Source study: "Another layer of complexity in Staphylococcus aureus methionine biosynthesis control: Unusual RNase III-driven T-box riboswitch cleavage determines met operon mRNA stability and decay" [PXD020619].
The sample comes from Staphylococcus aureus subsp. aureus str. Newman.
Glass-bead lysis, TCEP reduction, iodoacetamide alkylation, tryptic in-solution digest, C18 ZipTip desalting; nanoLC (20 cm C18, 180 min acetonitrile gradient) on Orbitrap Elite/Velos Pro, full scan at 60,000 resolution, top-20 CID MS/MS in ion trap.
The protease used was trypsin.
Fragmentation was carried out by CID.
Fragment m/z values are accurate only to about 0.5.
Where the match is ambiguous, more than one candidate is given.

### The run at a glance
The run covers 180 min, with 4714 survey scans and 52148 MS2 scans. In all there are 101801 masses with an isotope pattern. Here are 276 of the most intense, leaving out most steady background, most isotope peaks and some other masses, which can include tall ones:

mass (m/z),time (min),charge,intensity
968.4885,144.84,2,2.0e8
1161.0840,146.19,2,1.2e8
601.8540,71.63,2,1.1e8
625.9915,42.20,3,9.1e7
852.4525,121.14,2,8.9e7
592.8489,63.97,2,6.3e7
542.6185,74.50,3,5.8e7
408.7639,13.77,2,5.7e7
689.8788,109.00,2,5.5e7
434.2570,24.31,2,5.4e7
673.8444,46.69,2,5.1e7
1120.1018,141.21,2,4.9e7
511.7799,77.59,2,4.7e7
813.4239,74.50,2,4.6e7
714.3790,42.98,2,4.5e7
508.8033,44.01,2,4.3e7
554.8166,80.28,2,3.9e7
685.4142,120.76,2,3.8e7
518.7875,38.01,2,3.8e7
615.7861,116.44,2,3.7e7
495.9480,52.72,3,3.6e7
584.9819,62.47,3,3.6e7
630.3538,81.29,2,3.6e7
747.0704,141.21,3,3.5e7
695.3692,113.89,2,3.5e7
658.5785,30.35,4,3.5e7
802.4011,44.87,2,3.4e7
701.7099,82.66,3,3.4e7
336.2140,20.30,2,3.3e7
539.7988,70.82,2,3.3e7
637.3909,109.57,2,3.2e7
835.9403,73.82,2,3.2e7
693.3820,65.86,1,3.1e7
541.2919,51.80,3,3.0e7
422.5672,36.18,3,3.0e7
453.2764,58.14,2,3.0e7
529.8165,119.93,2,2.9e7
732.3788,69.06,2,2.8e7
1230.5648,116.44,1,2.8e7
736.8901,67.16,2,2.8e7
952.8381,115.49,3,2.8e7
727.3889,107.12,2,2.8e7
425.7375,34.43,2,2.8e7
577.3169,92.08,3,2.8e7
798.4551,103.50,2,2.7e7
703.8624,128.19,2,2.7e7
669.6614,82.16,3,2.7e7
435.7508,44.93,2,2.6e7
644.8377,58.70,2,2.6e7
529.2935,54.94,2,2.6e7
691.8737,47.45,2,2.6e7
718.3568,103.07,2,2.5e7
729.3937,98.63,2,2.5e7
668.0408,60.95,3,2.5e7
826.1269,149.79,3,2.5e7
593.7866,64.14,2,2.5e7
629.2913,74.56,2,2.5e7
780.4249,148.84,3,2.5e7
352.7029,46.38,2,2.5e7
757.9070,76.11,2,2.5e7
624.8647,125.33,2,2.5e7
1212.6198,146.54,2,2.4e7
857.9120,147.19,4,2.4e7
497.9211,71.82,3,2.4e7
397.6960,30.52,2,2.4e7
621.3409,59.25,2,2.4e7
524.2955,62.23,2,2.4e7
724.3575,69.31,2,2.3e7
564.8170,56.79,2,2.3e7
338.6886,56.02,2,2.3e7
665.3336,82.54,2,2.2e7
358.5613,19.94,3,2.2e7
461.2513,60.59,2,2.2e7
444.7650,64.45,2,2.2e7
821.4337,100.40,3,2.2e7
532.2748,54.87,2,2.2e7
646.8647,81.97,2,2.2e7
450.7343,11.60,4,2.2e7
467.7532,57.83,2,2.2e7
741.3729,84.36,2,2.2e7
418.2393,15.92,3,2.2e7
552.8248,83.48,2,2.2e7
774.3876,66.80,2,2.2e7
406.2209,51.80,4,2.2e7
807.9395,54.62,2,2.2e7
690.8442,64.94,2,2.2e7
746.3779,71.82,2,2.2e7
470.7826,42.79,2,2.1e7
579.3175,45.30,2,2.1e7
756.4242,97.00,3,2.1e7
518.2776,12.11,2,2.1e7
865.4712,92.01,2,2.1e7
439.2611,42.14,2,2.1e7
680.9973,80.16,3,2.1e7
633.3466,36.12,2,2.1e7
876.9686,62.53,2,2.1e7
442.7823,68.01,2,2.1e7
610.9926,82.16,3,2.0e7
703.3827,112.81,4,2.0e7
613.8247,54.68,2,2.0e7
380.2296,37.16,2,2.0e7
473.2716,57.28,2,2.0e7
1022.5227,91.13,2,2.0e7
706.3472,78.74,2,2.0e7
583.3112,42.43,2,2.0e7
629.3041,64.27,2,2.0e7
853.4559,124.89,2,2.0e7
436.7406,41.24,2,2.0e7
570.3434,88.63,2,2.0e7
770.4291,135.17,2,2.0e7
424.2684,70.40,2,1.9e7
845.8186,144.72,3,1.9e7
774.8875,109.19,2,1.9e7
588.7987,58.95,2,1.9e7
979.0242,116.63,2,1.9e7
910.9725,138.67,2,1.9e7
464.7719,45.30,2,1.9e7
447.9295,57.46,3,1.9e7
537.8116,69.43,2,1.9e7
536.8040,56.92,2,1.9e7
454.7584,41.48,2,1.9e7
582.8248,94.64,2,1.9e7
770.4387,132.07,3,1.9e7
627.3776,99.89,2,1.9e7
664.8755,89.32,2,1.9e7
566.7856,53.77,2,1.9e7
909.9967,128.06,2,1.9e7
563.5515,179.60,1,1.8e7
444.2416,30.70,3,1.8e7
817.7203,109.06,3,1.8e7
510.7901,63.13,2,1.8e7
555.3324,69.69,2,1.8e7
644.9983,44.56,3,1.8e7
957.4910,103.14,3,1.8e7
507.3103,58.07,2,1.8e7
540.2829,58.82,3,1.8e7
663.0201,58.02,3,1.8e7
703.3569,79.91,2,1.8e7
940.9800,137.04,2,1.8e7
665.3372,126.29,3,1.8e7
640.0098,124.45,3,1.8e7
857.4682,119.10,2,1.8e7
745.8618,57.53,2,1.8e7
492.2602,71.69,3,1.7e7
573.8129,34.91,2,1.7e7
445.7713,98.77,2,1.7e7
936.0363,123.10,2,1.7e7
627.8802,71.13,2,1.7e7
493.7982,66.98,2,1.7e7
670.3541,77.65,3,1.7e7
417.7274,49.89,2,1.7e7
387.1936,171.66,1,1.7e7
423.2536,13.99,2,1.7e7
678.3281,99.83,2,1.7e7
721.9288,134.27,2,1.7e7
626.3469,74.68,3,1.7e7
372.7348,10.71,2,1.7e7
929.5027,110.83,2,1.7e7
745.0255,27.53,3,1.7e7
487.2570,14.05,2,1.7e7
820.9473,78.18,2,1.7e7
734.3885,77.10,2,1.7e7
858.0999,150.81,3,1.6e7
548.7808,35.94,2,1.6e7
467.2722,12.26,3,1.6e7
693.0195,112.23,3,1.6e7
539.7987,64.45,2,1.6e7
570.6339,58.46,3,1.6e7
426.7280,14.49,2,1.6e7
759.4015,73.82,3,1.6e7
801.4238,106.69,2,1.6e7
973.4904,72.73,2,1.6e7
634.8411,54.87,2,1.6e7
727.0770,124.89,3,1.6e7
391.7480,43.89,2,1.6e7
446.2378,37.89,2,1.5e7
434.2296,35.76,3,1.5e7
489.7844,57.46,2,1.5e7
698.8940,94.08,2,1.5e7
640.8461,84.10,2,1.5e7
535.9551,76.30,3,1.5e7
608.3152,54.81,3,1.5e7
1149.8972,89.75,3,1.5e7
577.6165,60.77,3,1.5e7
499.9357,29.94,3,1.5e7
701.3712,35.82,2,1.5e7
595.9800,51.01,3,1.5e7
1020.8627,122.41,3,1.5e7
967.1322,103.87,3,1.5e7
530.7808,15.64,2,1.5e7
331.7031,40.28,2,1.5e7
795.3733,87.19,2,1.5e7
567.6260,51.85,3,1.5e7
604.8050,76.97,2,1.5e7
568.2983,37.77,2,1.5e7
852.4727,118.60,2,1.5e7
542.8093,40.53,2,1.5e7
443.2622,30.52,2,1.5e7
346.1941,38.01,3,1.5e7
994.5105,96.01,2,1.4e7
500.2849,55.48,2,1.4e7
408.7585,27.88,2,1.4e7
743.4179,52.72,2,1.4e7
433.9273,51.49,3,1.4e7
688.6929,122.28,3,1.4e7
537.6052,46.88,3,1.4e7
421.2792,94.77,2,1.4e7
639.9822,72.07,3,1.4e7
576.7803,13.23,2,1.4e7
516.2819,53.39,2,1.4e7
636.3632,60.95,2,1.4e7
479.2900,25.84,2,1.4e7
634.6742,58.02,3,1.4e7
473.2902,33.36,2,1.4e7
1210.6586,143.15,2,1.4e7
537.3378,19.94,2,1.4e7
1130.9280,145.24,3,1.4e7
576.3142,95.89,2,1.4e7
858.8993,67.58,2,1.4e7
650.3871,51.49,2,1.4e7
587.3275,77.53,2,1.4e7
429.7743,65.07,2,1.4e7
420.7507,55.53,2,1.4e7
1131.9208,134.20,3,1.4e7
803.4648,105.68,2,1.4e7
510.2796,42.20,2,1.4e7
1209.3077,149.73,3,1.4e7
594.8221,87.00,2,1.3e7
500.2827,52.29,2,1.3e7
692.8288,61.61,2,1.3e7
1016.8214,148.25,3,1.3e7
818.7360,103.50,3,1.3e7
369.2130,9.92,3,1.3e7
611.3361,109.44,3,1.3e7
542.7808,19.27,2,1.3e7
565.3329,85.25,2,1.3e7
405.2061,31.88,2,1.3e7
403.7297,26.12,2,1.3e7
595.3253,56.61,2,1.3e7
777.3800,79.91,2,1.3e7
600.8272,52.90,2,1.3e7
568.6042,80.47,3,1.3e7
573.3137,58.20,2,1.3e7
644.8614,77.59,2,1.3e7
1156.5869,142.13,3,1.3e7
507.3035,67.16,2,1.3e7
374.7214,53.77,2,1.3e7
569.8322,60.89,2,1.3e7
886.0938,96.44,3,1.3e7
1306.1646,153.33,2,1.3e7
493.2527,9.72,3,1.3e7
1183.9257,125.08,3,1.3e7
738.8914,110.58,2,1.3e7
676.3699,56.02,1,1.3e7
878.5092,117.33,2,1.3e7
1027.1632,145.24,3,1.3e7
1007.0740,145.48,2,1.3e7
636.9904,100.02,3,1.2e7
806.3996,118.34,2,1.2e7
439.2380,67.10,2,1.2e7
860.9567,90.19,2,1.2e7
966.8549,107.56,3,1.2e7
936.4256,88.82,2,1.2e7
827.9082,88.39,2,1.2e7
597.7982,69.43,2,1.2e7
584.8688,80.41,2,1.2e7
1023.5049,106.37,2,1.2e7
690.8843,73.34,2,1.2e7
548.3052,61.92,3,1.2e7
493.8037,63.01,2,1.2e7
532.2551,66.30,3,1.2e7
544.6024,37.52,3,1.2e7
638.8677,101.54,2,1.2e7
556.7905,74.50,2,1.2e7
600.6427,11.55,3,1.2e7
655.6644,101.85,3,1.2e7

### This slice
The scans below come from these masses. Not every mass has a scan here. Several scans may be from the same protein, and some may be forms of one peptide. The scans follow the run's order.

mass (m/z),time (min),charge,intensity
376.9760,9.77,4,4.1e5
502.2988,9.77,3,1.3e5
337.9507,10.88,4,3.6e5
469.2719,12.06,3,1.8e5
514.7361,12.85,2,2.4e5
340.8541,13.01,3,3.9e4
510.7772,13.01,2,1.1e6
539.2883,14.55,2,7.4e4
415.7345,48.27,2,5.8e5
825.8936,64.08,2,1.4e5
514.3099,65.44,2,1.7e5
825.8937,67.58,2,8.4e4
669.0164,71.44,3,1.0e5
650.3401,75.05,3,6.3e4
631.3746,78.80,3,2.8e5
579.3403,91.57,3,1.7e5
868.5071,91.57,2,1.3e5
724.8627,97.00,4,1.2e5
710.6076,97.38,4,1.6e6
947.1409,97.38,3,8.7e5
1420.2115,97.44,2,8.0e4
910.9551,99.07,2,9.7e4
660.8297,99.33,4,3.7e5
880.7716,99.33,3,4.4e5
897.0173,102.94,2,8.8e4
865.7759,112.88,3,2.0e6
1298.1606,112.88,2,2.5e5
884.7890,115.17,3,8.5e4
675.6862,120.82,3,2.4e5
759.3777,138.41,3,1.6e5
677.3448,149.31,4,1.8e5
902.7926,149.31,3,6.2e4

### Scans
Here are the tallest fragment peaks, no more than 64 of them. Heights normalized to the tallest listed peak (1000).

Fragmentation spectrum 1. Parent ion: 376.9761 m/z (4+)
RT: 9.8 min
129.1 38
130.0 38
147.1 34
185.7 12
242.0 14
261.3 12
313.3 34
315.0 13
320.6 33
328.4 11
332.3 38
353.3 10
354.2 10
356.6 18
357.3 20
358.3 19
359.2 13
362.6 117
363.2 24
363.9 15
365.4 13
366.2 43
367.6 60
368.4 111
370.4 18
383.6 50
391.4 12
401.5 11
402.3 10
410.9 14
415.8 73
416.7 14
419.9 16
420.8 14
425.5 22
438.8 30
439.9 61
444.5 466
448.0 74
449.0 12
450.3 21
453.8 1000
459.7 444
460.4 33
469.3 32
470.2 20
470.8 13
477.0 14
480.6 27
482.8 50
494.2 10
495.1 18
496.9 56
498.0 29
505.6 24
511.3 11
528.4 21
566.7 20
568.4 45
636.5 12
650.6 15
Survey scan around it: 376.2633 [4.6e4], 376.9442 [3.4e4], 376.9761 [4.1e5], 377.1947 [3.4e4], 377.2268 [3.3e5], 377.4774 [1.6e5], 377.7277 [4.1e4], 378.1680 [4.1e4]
Fragment matches: 147.1: y1 +K; 568.4: y11(2+); 362.6: b7(2+); 439.9: b9(2+) +PG; 496.9: b10(2+) +N; 453.8: b13(3+) +RPL; 444.5: y13-18(3+)
Peptide candidates:
1. RGRPVTGPGNRPLK - high, 99%
Source protein: DNA-directed RNA polymerase subunit beta' (rpoC, P60284)

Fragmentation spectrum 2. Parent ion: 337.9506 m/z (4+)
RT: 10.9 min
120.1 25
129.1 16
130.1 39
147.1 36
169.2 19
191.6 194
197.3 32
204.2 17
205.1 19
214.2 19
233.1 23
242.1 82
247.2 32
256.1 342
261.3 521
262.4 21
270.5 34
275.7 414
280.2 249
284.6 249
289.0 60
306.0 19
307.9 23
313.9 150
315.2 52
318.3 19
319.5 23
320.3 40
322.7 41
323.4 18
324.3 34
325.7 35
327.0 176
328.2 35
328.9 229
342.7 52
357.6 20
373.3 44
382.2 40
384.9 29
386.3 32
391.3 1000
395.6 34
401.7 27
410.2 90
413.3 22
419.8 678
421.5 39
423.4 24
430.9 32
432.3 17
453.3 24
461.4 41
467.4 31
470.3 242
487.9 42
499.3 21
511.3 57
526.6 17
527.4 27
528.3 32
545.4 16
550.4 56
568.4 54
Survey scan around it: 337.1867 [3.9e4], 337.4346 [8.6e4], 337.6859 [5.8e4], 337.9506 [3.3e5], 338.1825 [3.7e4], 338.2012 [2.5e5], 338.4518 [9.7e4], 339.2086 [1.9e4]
Fragment matches: 147.1: y1 +K; 391.3: y7(2+); 261.3: y7(3+); 419.8: y8(2+) +G; 280.2: y8(3+); 470.3: y9(2+) +T; 410.2: b4; 511.3: b5 +T; 256.1: b5(2+); 284.6: b6(2+) +G; 242.1: y2-18; 275.7: b6-18(2+)
Peptide candidates:
1. GRPVTGPGNRPLK - high, 99%
Source protein: DNA-directed RNA polymerase subunit beta' (rpoC, P60284)

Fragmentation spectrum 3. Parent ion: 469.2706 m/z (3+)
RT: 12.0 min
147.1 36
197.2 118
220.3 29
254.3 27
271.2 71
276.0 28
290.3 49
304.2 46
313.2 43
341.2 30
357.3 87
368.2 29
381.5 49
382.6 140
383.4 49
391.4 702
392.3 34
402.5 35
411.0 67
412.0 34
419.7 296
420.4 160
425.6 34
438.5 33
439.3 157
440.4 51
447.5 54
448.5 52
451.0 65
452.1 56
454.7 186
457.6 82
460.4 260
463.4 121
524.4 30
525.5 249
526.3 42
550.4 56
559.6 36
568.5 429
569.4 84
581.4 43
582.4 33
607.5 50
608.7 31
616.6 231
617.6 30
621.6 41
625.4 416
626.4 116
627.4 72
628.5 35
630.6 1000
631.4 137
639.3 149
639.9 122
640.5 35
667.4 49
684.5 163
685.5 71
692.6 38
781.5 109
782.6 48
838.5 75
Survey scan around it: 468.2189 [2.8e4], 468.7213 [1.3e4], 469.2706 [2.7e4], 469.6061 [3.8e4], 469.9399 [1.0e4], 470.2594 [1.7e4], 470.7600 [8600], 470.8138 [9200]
Relative to scan 2, this peptide measures about 57.02 Da heavier. Recurring here: that scan's y1, y7(2+) and y8(2+). Shifted by that mass, divided by the ion's charge: that scan's b6(2+) to 313.2.
Fragment matches: 147.1: y1 +K; 357.3: y3 +PL; 684.5: y6 +GNR; 781.5: y7 +P; 391.4: y7(2+); 838.5: y8 +G; 419.7: y8(2+); 568.5: y11(2+) +PVT; 271.2: b2 +[+57.0215]-GR; 368.2: b3 +P; 625.4: b6 +VTG; 313.2: b6(2+); 525.5: b10(2+); 630.6: b12(2+) +PL; 550.4: b5-18; 439.3: a4; 463.4: precursor-18(3+); 626.4: b6+i; 685.5: y6+i; 782.6: y7+i
Peptide candidates:
1. [+57.0215]-GRPVTGPGNRPLK - medium, 70%
Source protein: DNA-directed RNA polymerase subunit beta' (rpoC, P60284), if the peptide is right

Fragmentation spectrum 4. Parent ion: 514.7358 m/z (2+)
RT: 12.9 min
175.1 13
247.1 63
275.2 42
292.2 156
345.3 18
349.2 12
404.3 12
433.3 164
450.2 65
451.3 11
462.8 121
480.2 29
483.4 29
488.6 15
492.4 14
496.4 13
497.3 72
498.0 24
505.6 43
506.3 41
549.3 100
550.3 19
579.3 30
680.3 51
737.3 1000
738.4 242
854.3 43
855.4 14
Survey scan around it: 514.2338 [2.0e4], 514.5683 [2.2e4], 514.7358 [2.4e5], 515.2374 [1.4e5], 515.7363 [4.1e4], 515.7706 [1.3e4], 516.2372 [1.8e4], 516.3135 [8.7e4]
Fragment matches: 175.1: y1 +R; 450.2: y3 +C[+57.0215]D; 549.3: y4 +V; 680.3: y5 +M; 737.3: y6 +G; 433.3: y7(2+) +K; 292.2: b2 +YK; 349.2: b3 +G; 480.2: b4 +M; 579.3: b5 +V; 854.3: b7 +C[+57.0215]D; 505.6: precursor-18(2+); 451.3: y3+i; 550.3: y4+i; 738.4: y6+i; 855.4: b7+i
Peptide candidates:
1. YKGMVC[+57.0215]DR - high, 99%
Source protein: DNA-directed RNA polymerase subunit beta' (rpoC, P60284)

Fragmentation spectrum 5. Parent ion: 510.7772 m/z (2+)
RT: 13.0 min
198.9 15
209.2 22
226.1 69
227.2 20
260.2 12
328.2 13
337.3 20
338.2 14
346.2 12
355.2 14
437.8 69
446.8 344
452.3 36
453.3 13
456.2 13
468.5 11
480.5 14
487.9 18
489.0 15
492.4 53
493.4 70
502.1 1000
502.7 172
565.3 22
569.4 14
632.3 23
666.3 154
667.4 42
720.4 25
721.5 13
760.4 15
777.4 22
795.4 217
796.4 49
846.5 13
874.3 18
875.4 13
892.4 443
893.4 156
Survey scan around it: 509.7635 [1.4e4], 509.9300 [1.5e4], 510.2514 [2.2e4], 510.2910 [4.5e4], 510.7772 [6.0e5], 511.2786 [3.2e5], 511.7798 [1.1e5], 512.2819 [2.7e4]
Fragment matches: 452.3: y3 +NYR; 565.3: y4 +I; 666.3: y5 +T; 795.4: y6 +E; 892.4: y7 +P; 446.8: y7(2+); 226.1: b2 +KP; 777.4: y6-18; 437.8: y7-18(2+); 209.2: b2-17; 337.3: b3-18; 502.1: precursor-18(2+); 502.7: precursor-17(2+); 453.3: y3+i; 667.4: y5+i; 796.4: y6+i; 893.4: y7+i
Peptide candidates:
1. KPETINYR - high, 99%
Source protein: DNA-directed RNA polymerase subunit beta' (rpoC, P60284)

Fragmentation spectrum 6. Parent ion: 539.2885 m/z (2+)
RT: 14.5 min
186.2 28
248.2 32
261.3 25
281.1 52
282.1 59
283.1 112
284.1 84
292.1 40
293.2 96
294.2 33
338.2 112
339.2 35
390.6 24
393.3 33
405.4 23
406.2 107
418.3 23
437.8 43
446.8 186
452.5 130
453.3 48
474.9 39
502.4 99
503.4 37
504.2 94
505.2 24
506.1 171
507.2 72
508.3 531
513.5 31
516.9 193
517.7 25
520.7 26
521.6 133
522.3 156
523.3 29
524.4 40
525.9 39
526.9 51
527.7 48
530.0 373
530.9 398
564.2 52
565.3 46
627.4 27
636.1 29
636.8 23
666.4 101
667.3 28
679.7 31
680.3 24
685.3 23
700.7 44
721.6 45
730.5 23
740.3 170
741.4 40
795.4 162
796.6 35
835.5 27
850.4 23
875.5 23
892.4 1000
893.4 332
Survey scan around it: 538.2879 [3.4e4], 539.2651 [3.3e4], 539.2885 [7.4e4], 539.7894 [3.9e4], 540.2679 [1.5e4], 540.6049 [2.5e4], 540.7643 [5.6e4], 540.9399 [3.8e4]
Against scan 5, this peptide measures about 57.02 Da heavier. Recurring here: that scan's y5, y6, y7 and y7(2+). Shifted by that mass: that scan's b2 to 283.1.
Fragment matches: 338.2: y2 +YR; 666.4: y5 +TIN; 795.4: y6 +E; 892.4: y7 +P; 446.8: y7(2+); 283.1: b2 +K[+57.0215]P; 740.3: b6; 530.0: precursor-18(2+); 667.3: y5+i; 741.4: b6+i; 796.6: y6+i; 893.4: y7+i
Peptide candidates:
1. K[+57.0215]PETINYR - low, 60%
2. [+57.0215]-KPETINYR - very low, 30%
Source protein: DNA-directed RNA polymerase subunit beta' (rpoC, P60284)

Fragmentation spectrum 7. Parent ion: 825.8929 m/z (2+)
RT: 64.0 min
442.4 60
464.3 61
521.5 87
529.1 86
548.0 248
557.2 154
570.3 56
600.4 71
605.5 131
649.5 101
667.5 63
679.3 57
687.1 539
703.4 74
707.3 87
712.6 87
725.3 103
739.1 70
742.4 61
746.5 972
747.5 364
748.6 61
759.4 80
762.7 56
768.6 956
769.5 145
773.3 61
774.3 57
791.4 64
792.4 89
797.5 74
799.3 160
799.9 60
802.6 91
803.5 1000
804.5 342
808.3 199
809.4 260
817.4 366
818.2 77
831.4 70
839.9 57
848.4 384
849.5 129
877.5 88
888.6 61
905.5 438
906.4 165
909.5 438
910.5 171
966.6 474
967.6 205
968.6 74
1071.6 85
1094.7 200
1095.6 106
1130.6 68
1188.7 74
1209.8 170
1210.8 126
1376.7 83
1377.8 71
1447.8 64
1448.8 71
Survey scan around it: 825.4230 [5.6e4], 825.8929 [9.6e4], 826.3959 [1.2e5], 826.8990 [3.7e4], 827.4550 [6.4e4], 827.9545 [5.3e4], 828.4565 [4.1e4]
Fragment matches: nothing assigned
Peptide candidates: no peptide assigned

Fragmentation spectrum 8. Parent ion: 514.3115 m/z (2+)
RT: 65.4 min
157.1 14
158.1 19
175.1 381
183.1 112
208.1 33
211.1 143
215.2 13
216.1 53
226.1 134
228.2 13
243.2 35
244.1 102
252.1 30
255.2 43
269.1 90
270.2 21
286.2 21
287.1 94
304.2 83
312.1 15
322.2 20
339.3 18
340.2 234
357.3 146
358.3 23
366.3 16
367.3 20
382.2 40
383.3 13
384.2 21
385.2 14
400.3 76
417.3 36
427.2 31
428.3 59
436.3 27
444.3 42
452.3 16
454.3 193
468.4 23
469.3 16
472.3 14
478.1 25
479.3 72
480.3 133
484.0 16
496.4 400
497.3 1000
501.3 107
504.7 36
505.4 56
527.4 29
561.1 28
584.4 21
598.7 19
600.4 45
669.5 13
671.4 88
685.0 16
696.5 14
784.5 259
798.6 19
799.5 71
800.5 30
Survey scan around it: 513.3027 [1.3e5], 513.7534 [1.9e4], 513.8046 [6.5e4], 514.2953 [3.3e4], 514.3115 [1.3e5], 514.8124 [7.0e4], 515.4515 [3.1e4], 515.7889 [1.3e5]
Fragment matches: 444.3: y4; 501.3: y5 +G; 600.4: y6 +V; 671.4: y7 +A; 784.5: y8 +I; 244.1: b2 +[+57.0215]-SV; 357.3: b3 +I; 428.3: b4 +A; 527.4: b5 +V; 584.4: b6 +G; 243.2: y2-17; 427.2: y4-17; 226.1: b2-18; 340.2: b3-17; 216.1: a2; 400.3: a4; 505.4: precursor-18(2+); 358.3: b3+i
Peptide candidates:
1. [+57.0215]-SVIAVGPSLK - medium, 70%
Source protein: DNA-directed RNA polymerase subunit beta' (rpoC, P60284), if the peptide is right

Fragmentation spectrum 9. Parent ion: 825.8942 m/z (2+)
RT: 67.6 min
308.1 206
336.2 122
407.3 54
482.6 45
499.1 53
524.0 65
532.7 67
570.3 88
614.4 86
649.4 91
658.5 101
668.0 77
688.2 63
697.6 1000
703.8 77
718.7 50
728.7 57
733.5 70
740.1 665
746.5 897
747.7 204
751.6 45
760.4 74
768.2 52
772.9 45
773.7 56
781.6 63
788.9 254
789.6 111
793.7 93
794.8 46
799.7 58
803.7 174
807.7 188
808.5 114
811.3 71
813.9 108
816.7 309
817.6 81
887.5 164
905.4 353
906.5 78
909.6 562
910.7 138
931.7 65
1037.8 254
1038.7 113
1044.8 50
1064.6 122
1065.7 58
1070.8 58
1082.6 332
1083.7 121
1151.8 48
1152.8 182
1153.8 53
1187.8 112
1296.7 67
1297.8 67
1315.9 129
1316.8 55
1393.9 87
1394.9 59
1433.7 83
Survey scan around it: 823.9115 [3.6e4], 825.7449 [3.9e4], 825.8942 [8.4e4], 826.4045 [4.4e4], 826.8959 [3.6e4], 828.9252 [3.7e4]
Fragment matches: 649.4: y6; 746.5: y7 +P; 909.6: y8 +Y; 1037.8: y9 +K; 1152.8: y10 +D; 1315.9: y11 +Y; 658.5: y11(2+); 740.1: y12(2+) +Y; 336.2: b2 +[+57.0215]-DY; 499.1: b3 +Y; 614.4: b4 +D; 905.4: b6 +KY; 1187.8: b9 +PGQ; 1433.7: b11 +FV; 887.5: b6-18; 308.1: a2; 816.7: precursor-18(2+); 747.7: y7+i; 906.5: b6+i; 910.7: y8+i; 1038.7: y9+i; 1153.8: y10+i
Peptide candidates:
1. [+57.0215]-DYYDKYPGQFVAK - low, 55%
2. D[+57.0215]YYDKYPGQFVAK - very low, 20%
Source protein: DNA-directed RNA polymerase subunit beta' (rpoC, P60284), if the peptide is right

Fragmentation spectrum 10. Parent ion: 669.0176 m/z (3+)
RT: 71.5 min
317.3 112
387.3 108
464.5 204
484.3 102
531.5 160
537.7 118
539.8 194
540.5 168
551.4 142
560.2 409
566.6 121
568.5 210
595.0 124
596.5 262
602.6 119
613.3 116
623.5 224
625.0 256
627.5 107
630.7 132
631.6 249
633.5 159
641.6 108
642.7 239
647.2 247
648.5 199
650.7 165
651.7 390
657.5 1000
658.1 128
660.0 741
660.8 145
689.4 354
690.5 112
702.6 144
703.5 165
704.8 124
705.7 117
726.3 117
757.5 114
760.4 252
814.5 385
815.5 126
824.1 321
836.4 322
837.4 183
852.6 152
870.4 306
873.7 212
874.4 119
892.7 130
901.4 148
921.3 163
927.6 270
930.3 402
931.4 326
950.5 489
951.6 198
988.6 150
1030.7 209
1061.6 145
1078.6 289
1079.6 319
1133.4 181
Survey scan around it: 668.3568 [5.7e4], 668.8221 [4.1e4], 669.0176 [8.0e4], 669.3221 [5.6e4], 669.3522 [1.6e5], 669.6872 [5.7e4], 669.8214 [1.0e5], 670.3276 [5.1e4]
Fragment matches: 602.6: y5; 703.5: y6 +T; 1078.6: y9 +FNN; 539.8: y9(2+); 596.5: y10(2+) +I; 814.5: b8; 927.6: b9 +I; 464.5: b9(2+); 595.0: b11(2+) +FN; 824.1: b15(2+); 873.7: b16(2+) +V; 930.3: b17(2+) +L; 651.7: b12(2+) or y12-18(2+); 815.5: b8+i
Peptide candidates:
1. [+57.0215]-KDAVNTGAIFNNTNEVLK - very low, 30%
2. K[+57.0215]DAVNTGAIFNNTNEVLK - very low, 25%
3. KD[+57.0215]AVNTGAIFNNTNEVLK - very low, 10%
Source protein: DNA-directed RNA polymerase subunit beta' (rpoC, P60284), if the peptide is right

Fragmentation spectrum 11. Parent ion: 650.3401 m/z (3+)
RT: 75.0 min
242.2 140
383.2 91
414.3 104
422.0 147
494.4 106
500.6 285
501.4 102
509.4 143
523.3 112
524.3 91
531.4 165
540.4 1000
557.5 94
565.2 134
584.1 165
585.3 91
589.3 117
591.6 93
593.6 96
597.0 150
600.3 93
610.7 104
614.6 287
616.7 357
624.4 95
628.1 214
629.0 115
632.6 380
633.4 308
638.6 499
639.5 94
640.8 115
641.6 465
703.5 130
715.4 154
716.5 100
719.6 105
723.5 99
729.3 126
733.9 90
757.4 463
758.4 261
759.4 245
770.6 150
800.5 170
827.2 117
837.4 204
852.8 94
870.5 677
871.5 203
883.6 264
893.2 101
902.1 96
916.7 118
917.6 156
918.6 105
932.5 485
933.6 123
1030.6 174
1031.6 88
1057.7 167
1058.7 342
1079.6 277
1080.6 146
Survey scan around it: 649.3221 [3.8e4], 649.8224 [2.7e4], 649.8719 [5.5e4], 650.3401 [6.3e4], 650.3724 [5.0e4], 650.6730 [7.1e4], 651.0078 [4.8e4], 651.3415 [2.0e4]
Fragment matches: 703.5: y6; 932.5: y8 +ND; 1079.6: y9 +F; 540.4: y9(2+); 597.0: y10(2+) +I; 632.6: y11(2+) +A; 414.3: b4; 757.4: b8; 870.5: b9 +I; 509.4: b10(2+) +F; 242.2: y2-18; 557.5: b11-18(2+); 902.1: b17(2+) or y17-18(2+); 758.4: b8+i; 871.5: b9+i; 933.6: y8+i; 1080.6: y9+i
Peptide candidates:
1. KDAVNTGAIFNDTNEVLK - fairly high, 90%
Source protein: DNA-directed RNA polymerase subunit beta' (rpoC, P60284) (or a close relative)

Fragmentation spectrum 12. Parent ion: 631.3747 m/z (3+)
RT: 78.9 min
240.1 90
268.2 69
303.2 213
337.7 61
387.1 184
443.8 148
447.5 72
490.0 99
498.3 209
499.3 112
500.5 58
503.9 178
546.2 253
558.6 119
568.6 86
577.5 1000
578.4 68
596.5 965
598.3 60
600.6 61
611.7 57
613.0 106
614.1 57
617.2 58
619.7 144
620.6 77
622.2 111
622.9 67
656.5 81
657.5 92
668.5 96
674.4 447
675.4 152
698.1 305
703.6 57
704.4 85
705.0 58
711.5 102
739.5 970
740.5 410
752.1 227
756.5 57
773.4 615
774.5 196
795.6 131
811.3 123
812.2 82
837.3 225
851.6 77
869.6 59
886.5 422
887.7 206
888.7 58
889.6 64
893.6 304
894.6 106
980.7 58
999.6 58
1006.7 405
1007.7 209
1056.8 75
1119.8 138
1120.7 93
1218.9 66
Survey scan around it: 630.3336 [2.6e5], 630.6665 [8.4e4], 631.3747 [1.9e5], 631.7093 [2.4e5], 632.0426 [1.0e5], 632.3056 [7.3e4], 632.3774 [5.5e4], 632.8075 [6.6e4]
Fragment matches: 303.2: y2 +KR; 546.2: y4 +NE; 674.4: y5 +Q; 337.7: y5(2+); 773.4: y6 +V; 886.5: y7 +I; 443.8: y7(2+); 999.6: y8 +I; 1056.8: y9 +G; 577.5: y10(2+) +P; 613.0: y11(2+) +A; 698.1: y13(2+) +LG; 498.3: b4; 668.5: b6 +LG; 739.5: b7 +A; 893.6: b9 +PG; 447.5: b9(2+); 1006.7: b10 +I; 503.9: b10(2+); 1119.8: b11 +I; 1218.9: b12 +V; 795.6: b15(2+) +QNE; 756.5: y6-17; 869.6: y7-17; 568.6: y10-18(2+); 711.5: a7; 675.4: y5+i; 740.5: b7+i; 774.5: y6+i; 887.7: y7+i; 894.6: b9+i; 1007.7: b10+i; 1120.7: b11+i
Peptide candidates:
1. RLLDLGAPGIIVQNEKR - high, 99%
Source protein: DNA-directed RNA polymerase subunit beta' (rpoC, P60284)

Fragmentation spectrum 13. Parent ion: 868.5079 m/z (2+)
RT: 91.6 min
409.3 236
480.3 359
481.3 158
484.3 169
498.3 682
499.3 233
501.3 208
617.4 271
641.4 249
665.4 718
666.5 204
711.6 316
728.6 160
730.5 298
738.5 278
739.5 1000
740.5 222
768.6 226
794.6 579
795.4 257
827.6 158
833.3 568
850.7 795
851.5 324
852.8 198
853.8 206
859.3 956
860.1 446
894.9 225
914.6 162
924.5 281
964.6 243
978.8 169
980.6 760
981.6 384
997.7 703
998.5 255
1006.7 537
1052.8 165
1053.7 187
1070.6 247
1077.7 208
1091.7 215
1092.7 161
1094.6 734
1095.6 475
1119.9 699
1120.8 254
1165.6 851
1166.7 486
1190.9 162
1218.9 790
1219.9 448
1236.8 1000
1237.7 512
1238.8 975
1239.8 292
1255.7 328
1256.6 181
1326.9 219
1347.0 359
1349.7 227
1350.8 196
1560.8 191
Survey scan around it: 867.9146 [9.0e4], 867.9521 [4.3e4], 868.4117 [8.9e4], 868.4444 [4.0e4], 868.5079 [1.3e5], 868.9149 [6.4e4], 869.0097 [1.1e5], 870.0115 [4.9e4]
Against scan 12, the neutral mass is about 156.10 Da lighter. The peaks in common include that scan's b4, b7, b10, b11 and b12. Shifted by that mass: scan 12's y6 to 617.4 (y5 here), y7 to 730.5 (y6 here).
Fragment matches: 617.4: y5; 730.5: y6 +I; 997.7: y9 +PGI; 1238.8: y12 +LGA; 498.3: b4; 739.5: b7 +LGA; 1006.7: b10 +PGI; 1119.9: b11 +I; 1218.9: b12 +V; 1347.0: b13 +Q; 501.3: y4-17; 1190.9: a12; 859.3: precursor-18(2+); 499.3: b4+i; 740.5: b7+i; 998.5: y9+i; 1120.8: b11+i; 1219.9: b12+i; 1239.8: y12+i
Peptide candidates:
1. RLLDLGAPGIIVQNEK - fairly high, 90%
Source protein: DNA-directed RNA polymerase subunit beta' (rpoC, P60284)

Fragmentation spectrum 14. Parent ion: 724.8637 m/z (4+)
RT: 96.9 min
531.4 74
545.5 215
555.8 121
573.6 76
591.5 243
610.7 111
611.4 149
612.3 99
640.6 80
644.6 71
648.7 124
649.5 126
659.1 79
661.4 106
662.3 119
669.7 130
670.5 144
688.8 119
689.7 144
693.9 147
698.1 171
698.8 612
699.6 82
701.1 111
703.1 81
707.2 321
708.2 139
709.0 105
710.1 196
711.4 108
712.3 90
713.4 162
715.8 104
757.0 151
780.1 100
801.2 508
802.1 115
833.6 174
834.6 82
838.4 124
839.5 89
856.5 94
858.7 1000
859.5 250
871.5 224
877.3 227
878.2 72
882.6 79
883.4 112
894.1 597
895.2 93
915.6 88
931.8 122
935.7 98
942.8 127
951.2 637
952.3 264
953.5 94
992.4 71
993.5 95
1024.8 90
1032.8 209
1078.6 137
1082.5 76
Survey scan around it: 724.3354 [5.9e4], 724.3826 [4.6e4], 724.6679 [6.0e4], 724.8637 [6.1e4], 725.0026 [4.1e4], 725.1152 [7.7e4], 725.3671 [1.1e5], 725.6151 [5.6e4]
Fragment matches: 801.2: y14(2+); 858.7: y15(2+) +D; 894.1: y16(2+) +A; 951.2: y17(2+) +N; 1032.8: y18(2+) +Y; 661.4: b6; 833.6: b8 +TA; 555.8: b10(2+) +YN; 591.5: b11(2+) +A; 1082.5: a10; 780.1: b14(2+) or y21(3+); 834.6: b8+i
Peptide candidates:
1. LHPLVTTAYNADFDGDQM[+57.0215]AVHVPLSK - very low, 20%
2. LHPLVTTAYNADFDGDQMAVH[+57.0215]VPLSK - very low, 15%
Source protein: DNA-directed RNA polymerase subunit beta' (rpoC, P60284), if the peptide is right

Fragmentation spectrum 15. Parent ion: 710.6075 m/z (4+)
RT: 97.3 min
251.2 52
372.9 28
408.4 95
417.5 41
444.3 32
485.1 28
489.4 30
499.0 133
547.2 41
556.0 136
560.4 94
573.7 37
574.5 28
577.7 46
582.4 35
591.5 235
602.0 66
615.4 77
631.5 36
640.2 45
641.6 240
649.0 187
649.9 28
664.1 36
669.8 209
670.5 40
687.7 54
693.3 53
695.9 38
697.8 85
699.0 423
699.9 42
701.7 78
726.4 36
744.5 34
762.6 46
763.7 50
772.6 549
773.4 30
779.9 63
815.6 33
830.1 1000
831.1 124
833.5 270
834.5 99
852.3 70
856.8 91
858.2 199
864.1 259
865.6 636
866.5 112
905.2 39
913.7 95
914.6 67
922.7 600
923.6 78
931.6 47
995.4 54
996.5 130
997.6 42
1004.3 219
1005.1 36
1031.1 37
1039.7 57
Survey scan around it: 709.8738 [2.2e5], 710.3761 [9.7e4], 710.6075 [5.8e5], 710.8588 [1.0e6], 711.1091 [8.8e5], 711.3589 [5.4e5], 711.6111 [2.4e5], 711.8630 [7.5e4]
Fragment matches: 444.3: y4; 641.6: y12(2+); 699.0: y13(2+) +D; 772.6: y14(2+) +F; 830.1: y15(2+) +D; 865.6: y16(2+) +A; 922.7: y17(2+) +N; 1004.3: y18(2+) +Y; 669.8: y18(3+); 1039.7: y19(2+) +A; 251.2: b2 +LH; 560.4: b5 +PLV; 833.5: b8 +TTA; 996.5: b9 +Y; 499.0: b9(2+); 556.0: b10(2+) +N; 591.5: b11(2+) +A; 649.0: b12(2+) +D; 779.9: b14(2+) +FD; 744.5: b7-18; 815.6: b8-18; 834.5: b8+i; 997.6: b9+i
Peptide candidates:
1. LHPLVTTAYNADFDGDQMAVHVPLSK - high, 99%
Source protein: DNA-directed RNA polymerase subunit beta' (rpoC, P60284)

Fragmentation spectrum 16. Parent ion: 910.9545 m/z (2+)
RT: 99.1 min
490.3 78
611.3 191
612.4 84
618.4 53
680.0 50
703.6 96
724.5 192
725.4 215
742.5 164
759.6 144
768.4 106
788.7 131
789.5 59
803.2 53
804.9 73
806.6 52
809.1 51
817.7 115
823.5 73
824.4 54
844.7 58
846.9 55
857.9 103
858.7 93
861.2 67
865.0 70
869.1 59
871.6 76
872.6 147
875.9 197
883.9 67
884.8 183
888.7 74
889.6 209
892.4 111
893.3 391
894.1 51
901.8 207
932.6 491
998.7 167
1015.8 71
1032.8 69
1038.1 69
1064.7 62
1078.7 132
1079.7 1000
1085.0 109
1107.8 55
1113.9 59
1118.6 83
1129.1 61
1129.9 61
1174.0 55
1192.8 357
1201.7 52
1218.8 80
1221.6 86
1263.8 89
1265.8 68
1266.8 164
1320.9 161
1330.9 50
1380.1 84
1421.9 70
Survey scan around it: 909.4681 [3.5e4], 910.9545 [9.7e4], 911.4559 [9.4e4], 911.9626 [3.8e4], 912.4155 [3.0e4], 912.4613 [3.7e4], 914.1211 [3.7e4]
Against scan 11, this peptide measures about 128.10 Da lighter. Shared peaks include that scan's y6, y8 and y9. Shifted by that mass: that scan's b9 to 742.5 (b8 here).
Fragment matches: 703.6: y6; 932.6: y8 +ND; 1079.7: y9 +F; 1192.8: y10 +I; 1263.8: y11 +A; 1320.9: y12 +G; 1421.9: y13 +T; 768.4: y14(2+) +N; 742.5: b8; 889.6: b9 +F; 1118.6: b11 +ND; 759.6: y14-18(2+); 611.3: b7-18; 724.5: b8-18; 725.4: b8-17; 871.6: b9-18; 872.6: b9-17; 1201.7: b12-18
Peptide candidates:
1. DAVNTGAIFNDTNEVLK - high, 99%
Source protein: DNA-directed RNA polymerase subunit beta' (rpoC, P60284) (or a close relative)

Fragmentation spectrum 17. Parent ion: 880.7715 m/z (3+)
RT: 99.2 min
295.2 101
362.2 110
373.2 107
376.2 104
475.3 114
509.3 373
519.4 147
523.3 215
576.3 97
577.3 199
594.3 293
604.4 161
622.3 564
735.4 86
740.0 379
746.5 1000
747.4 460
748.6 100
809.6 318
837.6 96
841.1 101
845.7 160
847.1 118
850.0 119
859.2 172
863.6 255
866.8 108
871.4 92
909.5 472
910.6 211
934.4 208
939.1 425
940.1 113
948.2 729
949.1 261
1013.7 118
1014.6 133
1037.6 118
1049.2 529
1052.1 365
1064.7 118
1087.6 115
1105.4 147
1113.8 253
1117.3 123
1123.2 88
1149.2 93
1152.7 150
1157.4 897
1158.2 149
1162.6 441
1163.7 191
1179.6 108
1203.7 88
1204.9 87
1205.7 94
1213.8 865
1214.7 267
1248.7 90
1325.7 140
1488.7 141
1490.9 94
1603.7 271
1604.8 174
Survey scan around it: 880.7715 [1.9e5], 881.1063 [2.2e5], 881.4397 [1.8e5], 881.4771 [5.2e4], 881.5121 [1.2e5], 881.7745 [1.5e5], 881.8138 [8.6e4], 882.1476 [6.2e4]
Fragment matches: 746.5: y7; 909.5: y8 +Y; 1037.6: y9 +K; 519.4: y9(2+); 1152.7: y10 +D; 740.0: y12(2+) +YY; 1013.7: y16(2+); 1049.2: y17(2+) +A; 1113.8: y18(2+) +E; 1157.4: y19(2+) +S; 1213.8: y20(2+) +L; 809.6: y20(3+); 1325.7: b11; 1488.7: b12 +Y; 1603.7: b13 +D; 948.2: b15(2+) +KY; 939.1: b15-18(2+); 1162.6: b10 or b19(2+); 747.4: y7+i; 910.6: y8+i; 1604.8: b13+i
Peptide candidates:
1. TLLSEAEFRDYYDKYPGQFVAK - high, 99%
Source protein: DNA-directed RNA polymerase subunit beta' (rpoC, P60284)

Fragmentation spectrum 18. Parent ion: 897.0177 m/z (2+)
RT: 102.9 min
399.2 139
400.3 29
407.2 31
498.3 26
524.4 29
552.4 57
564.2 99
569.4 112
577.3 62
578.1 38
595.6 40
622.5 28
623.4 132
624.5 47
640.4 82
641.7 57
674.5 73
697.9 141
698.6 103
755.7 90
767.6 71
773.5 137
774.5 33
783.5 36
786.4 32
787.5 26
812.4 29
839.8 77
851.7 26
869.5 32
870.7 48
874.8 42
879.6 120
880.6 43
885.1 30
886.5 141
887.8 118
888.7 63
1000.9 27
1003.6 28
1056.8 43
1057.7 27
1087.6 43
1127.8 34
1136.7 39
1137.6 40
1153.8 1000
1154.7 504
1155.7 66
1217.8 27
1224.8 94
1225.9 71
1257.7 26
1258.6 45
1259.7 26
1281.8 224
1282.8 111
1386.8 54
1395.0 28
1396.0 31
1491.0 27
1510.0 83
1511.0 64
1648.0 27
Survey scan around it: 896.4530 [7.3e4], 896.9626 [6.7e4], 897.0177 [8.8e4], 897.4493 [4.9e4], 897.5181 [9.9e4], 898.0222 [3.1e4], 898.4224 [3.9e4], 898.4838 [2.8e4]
Compared with scan 12, the neutral mass is about 99.08 Da lighter. Recurring here: scan 12's y5, y6, y7, y9 and y13(2+). Moved by the same mass: that scan's b4 to 399.2 (b3 here), b6 to 569.4 (b5 here), b7 to 640.4 (b6 here).
Fragment matches: 674.5: y5; 773.5: y6 +V; 886.5: y7 +I; 1056.8: y9 +GI; 1153.8: y10 +P; 1224.8: y11 +A; 1281.8: y12 +G; 1395.0: y13 +L; 697.9: y13(2+); 1510.0: y14 +D; 755.7: y14(2+); 399.2: b3 +[+57.0215]-LLD; 569.4: b5 +LG; 640.4: b6 +A; 1491.0: b14; 869.5: y7-17; 1136.7: y10-17; 552.4: b5-17; 622.5: b6-18; 623.4: b6-17; 879.6: a9; 887.8: precursor-18(2+); 400.3: b3+i; 624.5: b6-17+i; 774.5: y6+i; 1057.7: y9+i; 1154.7: y10+i; 1225.9: y11+i; 1282.8: y12+i; 1511.0: y14+i
Peptide candidates:
1. [+57.0215]-LLDLGAPGIIVQNEKR - medium, 80%
Source protein: DNA-directed RNA polymerase subunit beta' (rpoC, P60284), if the peptide is right

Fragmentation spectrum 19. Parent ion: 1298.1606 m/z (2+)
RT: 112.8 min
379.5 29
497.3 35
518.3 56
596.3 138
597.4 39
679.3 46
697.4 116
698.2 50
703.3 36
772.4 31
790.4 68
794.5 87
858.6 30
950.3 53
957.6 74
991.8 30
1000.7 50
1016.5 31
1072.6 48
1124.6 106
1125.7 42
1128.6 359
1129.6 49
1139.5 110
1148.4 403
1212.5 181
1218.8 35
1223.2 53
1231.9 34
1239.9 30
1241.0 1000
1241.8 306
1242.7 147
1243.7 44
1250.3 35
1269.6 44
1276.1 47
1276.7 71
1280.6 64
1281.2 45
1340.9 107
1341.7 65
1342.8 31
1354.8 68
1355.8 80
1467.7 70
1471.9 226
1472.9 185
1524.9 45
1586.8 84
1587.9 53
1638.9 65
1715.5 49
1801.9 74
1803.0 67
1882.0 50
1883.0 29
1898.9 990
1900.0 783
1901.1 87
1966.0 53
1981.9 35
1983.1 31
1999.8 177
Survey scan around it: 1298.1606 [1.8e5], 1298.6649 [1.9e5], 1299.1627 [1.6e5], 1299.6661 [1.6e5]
Fragment matches: 518.3: y4; 957.6: y7 +YYL; 1128.6: y9 +GN; 1340.9: y11 +VL; 1471.9: y12 +M; 1586.8: y13 +D; 1898.9: y16 +PSQ; 1999.8: y17 +T; 1000.7: y17(2+); 1148.4: y20(2+) +PVV; 1212.5: y21(2+) +K; 1241.0: y22(2+) +G; 497.3: b5; 596.3: b6 +V; 697.4: b7 +T; 1124.6: b11; 1354.8: b13 +MV; 1467.7: b14 +L; 1524.9: b15 +G; 1638.9: b16 +N; 1882.0: y16-17; 1981.9: y17-18; 679.3: b7-18; 794.5: y6 or b8; 597.4: b6+i; 1125.7: b11+i; 1129.6: y9+i; 1472.9: y12+i; 1587.9: y13+i; 1883.0: y16-17+i; 1900.0: y16+i; 1983.1: y17-18+i
Peptide candidates:
1. DGKPVVTPSQDMVLGNYYLTLER - high, 99%
Source protein: DNA-directed RNA polymerase subunit beta' (rpoC, P60284)

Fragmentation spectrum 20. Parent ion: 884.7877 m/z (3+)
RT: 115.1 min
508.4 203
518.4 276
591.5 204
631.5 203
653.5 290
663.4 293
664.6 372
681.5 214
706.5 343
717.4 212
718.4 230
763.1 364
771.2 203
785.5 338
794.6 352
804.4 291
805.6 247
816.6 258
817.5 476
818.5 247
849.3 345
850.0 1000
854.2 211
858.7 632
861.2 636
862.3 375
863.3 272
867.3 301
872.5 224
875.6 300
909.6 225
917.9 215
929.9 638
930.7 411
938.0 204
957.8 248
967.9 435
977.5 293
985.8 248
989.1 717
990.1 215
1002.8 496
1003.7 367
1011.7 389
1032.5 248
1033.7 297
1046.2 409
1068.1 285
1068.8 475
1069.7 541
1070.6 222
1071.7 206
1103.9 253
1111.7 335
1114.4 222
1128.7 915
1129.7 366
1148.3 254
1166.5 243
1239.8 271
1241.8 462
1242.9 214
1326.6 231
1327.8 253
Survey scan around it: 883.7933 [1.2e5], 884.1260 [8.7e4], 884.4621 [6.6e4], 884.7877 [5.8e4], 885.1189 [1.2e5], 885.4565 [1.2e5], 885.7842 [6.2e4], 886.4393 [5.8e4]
Fragment matches: 518.4: y4; 631.5: y5 +L; 794.6: y6 +Y; 957.8: y7 +Y; 1128.7: y9 +GN; 1241.8: y10 +L; 1148.3: y20(2+); 653.5: b6; 591.5: b11(2+); 706.5: b13(2+) +MV; 763.1: b14(2+) +L; 929.9: b17(2+) +GNY; 1011.7: b18(2+) +Y; 1068.1: b19(2+) +L; 1239.8: b22(2+) +TLE; 1129.7: y9+i; 1242.9: y10+i
Peptide candidates:
1. [+57.0215]-DGKPVVTPSQDMVLGNYYLTLER - low, 45%
2. DGK[+57.0215]PVVTPSQDMVLGNYYLTLER - very low, 15%
3. D[+57.0215]GKPVVTPSQDMVLGNYYLTLER - very low, 5%
Source protein: DNA-directed RNA polymerase subunit beta' (rpoC, P60284), if the peptide is right

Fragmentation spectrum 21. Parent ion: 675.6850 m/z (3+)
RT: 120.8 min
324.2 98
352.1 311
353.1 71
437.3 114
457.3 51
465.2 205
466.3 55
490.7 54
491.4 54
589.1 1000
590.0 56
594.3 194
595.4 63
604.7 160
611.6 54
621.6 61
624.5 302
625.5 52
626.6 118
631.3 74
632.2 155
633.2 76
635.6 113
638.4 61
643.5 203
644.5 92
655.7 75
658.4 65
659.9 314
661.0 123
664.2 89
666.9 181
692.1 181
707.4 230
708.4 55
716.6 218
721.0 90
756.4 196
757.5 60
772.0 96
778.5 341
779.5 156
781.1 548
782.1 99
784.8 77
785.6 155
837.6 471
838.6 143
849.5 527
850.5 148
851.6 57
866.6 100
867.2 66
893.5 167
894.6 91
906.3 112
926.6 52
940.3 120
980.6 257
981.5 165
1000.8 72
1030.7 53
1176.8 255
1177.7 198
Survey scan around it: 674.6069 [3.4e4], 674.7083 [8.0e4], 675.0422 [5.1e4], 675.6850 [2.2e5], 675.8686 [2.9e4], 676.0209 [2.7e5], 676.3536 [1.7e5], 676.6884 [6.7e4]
Fragment matches: 457.3: y3 +YFK; 643.5: y4 +W; 756.4: y5 +I; 893.5: y6 +H; 980.6: y7 +S; 490.7: y7(2+); 1176.8: y9 +PV; 589.1: y9(2+); 624.5: y10(2+) +A; 659.9: y11(2+) +A; 716.6: y12(2+) +L; 781.1: y13(2+) +E; 837.6: y14(2+) +I; 906.3: y15(2+) +H; 604.7: y15(3+); 352.1: b3 +[+26.0157]-MGH; 465.2: b4 +I; 594.3: b5 +E; 707.4: b6 +L; 778.5: b7 +A; 849.5: b8 +A; 635.6: b12(2+); 692.1: b13(2+) +I; 866.6: b15(2+) +WY; 940.3: b16(2+) +F; 772.0: y13-18(2+); 626.6: b12-18(2+); 324.2: a3; 353.1: b3+i; 466.3: b4+i; 595.4: b5+i; 644.5: y4+i; 708.4: b6+i; 757.5: y5+i; 779.5: b7+i; 850.5: b8+i; 894.6: y6+i; 981.5: y7+i; 1177.7: y9+i
Peptide candidates:
1. [+26.0157]-MGHIELAAPVSHIWYFK - fairly high, 85%
Source protein: DNA-directed RNA polymerase subunit beta' (rpoC, P60284)

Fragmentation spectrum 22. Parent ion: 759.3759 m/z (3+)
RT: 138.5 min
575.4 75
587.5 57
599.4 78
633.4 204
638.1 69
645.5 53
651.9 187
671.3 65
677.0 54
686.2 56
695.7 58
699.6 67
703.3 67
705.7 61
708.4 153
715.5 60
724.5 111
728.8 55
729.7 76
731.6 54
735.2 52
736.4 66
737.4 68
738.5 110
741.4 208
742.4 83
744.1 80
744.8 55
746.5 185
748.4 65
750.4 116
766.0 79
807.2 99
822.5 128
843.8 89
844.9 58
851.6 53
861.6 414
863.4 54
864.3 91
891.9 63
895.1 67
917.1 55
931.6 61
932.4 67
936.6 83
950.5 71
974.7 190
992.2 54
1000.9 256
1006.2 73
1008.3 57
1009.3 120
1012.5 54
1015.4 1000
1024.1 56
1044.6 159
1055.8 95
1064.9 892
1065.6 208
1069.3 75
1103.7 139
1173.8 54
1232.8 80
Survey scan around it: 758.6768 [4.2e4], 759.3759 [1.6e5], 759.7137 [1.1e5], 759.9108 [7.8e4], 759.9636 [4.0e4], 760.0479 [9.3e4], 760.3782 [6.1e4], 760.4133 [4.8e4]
Fragment matches: 633.4: y5; 746.5: y6 +L; 861.6: y7 +D; 974.7: y8 +I; 1103.7: y9 +E; 1232.8: y10 +E; 851.6: y14(2+); 936.6: y16(2+) +GI; 575.4: b6; 931.6: b9 +KDL; 1044.6: b10 +L; 1173.8: b11 +E; 587.5: b11(2+); 651.9: b12(2+) +E; 708.4: b13(2+) +I; 766.0: b14(2+) +D; 822.5: b15(2+) +L; 1009.3: b18(2+) +DEE
Peptide candidates:
1. M[+15.9949]GAEGIKDLLEEIDLDEELK - high, 99%
Source protein: DNA-directed RNA polymerase subunit beta' (rpoC, P60284)

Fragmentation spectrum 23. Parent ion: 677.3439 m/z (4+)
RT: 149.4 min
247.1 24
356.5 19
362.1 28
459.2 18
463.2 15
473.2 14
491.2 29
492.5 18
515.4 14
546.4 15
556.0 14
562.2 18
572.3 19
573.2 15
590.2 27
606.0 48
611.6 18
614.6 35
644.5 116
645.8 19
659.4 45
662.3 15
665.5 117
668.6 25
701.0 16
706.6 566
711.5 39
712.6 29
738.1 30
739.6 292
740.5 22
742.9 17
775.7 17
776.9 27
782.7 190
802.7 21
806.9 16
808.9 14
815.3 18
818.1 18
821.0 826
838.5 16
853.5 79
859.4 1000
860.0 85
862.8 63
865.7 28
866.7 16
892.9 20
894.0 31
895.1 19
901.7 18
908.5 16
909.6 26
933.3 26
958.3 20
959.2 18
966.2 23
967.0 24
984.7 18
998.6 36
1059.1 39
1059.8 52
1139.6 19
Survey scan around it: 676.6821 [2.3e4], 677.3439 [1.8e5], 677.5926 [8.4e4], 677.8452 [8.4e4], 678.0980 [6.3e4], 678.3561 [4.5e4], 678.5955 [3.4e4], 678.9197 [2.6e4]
Fragment matches: 614.6: y5; 711.5: y6 +P; 738.1: y12(2+); 802.7: y13(2+) +E; 966.2: y16(2+) +DVL; 644.5: y16(3+); 1059.1: y17(2+) +W; 706.6: y17(3+); 739.6: y18(3+) +V; 782.7: y19(3+) +E; 821.0: y20(3+) +D; 247.1: b2 +MD; 362.1: b3 +D; 491.2: b4 +E; 590.2: b5 +V; 865.7: b14(2+); 998.6: b16(2+) +EH; 859.4: y14(2+) or y21(3+)
Peptide candidates:
1. MDDEVWDVLEEVIREHPVLLNR - high, 99%
Source protein: DNA-directed RNA polymerase subunit beta' (rpoC, P60284)

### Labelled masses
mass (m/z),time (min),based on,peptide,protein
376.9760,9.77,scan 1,RGRPVTGPGNRPLK,rpoC
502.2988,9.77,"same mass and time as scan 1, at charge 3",RGRPVTGPGNRPLK,rpoC
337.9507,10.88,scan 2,GRPVTGPGNRPLK,rpoC
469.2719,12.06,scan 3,[+57.0215]-GRPVTGPGNRPLK (uncertain),"rpoC, if the peptide is right"
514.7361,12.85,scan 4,YKGMVC[+57.0215]DR,rpoC
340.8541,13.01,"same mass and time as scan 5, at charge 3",KPETINYR,rpoC
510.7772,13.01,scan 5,KPETINYR,rpoC
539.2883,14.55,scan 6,K[+57.0215]PETINYR (site uncertain),rpoC
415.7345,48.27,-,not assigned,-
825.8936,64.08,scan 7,not assigned,-
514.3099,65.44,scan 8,[+57.0215]-SVIAVGPSLK (uncertain),"rpoC, if the peptide is right"
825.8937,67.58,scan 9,[+57.0215]-DYYDKYPGQFVAK (uncertain),"rpoC, if the peptide is right"
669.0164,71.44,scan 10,[+57.0215]-KDAVNTGAIFNNTNEVLK (only a guess),"rpoC, if the peptide is right"
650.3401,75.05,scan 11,KDAVNTGAIFNDTNEVLK,rpoC (or a close relative)
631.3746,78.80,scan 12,RLLDLGAPGIIVQNEKR,rpoC
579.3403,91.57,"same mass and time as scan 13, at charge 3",RLLDLGAPGIIVQNEK,rpoC
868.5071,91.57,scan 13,RLLDLGAPGIIVQNEK,rpoC
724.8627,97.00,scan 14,LHPLVTTAYNADFDGDQM[+57.0215]AVHVPLSK (only a guess),"rpoC, if the peptide is right"
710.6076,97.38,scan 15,LHPLVTTAYNADFDGDQMAVHVPLSK,rpoC
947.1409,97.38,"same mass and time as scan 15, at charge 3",LHPLVTTAYNADFDGDQMAVHVPLSK,rpoC
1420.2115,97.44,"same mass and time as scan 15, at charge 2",LHPLVTTAYNADFDGDQMAVHVPLSK,rpoC
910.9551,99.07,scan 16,DAVNTGAIFNDTNEVLK,rpoC (or a close relative)
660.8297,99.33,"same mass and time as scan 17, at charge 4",TLLSEAEFRDYYDKYPGQFVAK,rpoC
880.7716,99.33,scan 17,TLLSEAEFRDYYDKYPGQFVAK,rpoC
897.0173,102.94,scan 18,[+57.0215]-LLDLGAPGIIVQNEKR (uncertain),"rpoC, if the peptide is right"
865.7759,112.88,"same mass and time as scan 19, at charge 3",DGKPVVTPSQDMVLGNYYLTLER,rpoC
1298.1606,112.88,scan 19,DGKPVVTPSQDMVLGNYYLTLER,rpoC
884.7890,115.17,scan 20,[+57.0215]-DGKPVVTPSQDMVLGNYYLTLER (only a guess),"rpoC, if the peptide is right"
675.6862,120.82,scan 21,[+26.0157]-MGHIELAAPVSHIWYFK,rpoC
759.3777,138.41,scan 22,M[+15.9949]GAEGIKDLLEEIDLDEELK,rpoC
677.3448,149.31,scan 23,MDDEVWDVLEEVIREHPVLLNR,rpoC
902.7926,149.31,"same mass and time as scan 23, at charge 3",MDDEVWDVLEEVIREHPVLLNR,rpoC

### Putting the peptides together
- Scans 1, 2, 4, 5, 6, 11, 12, 13, 15, 16, 17, 19, 21, 22 and 23: 14 peptides of DNA-directed RNA polymerase subunit beta' (rpoC, P60284). These scans cover residues 30-37, 70-77, 92-108, 148-189, 270-286, 301-314, 393-414, 438-463 and 484-524 of its 1207 residues. 2 of the peptides could also come from a close relative. Scans 3, 8, 9, 10, 14, 18 and 20 may belong here too.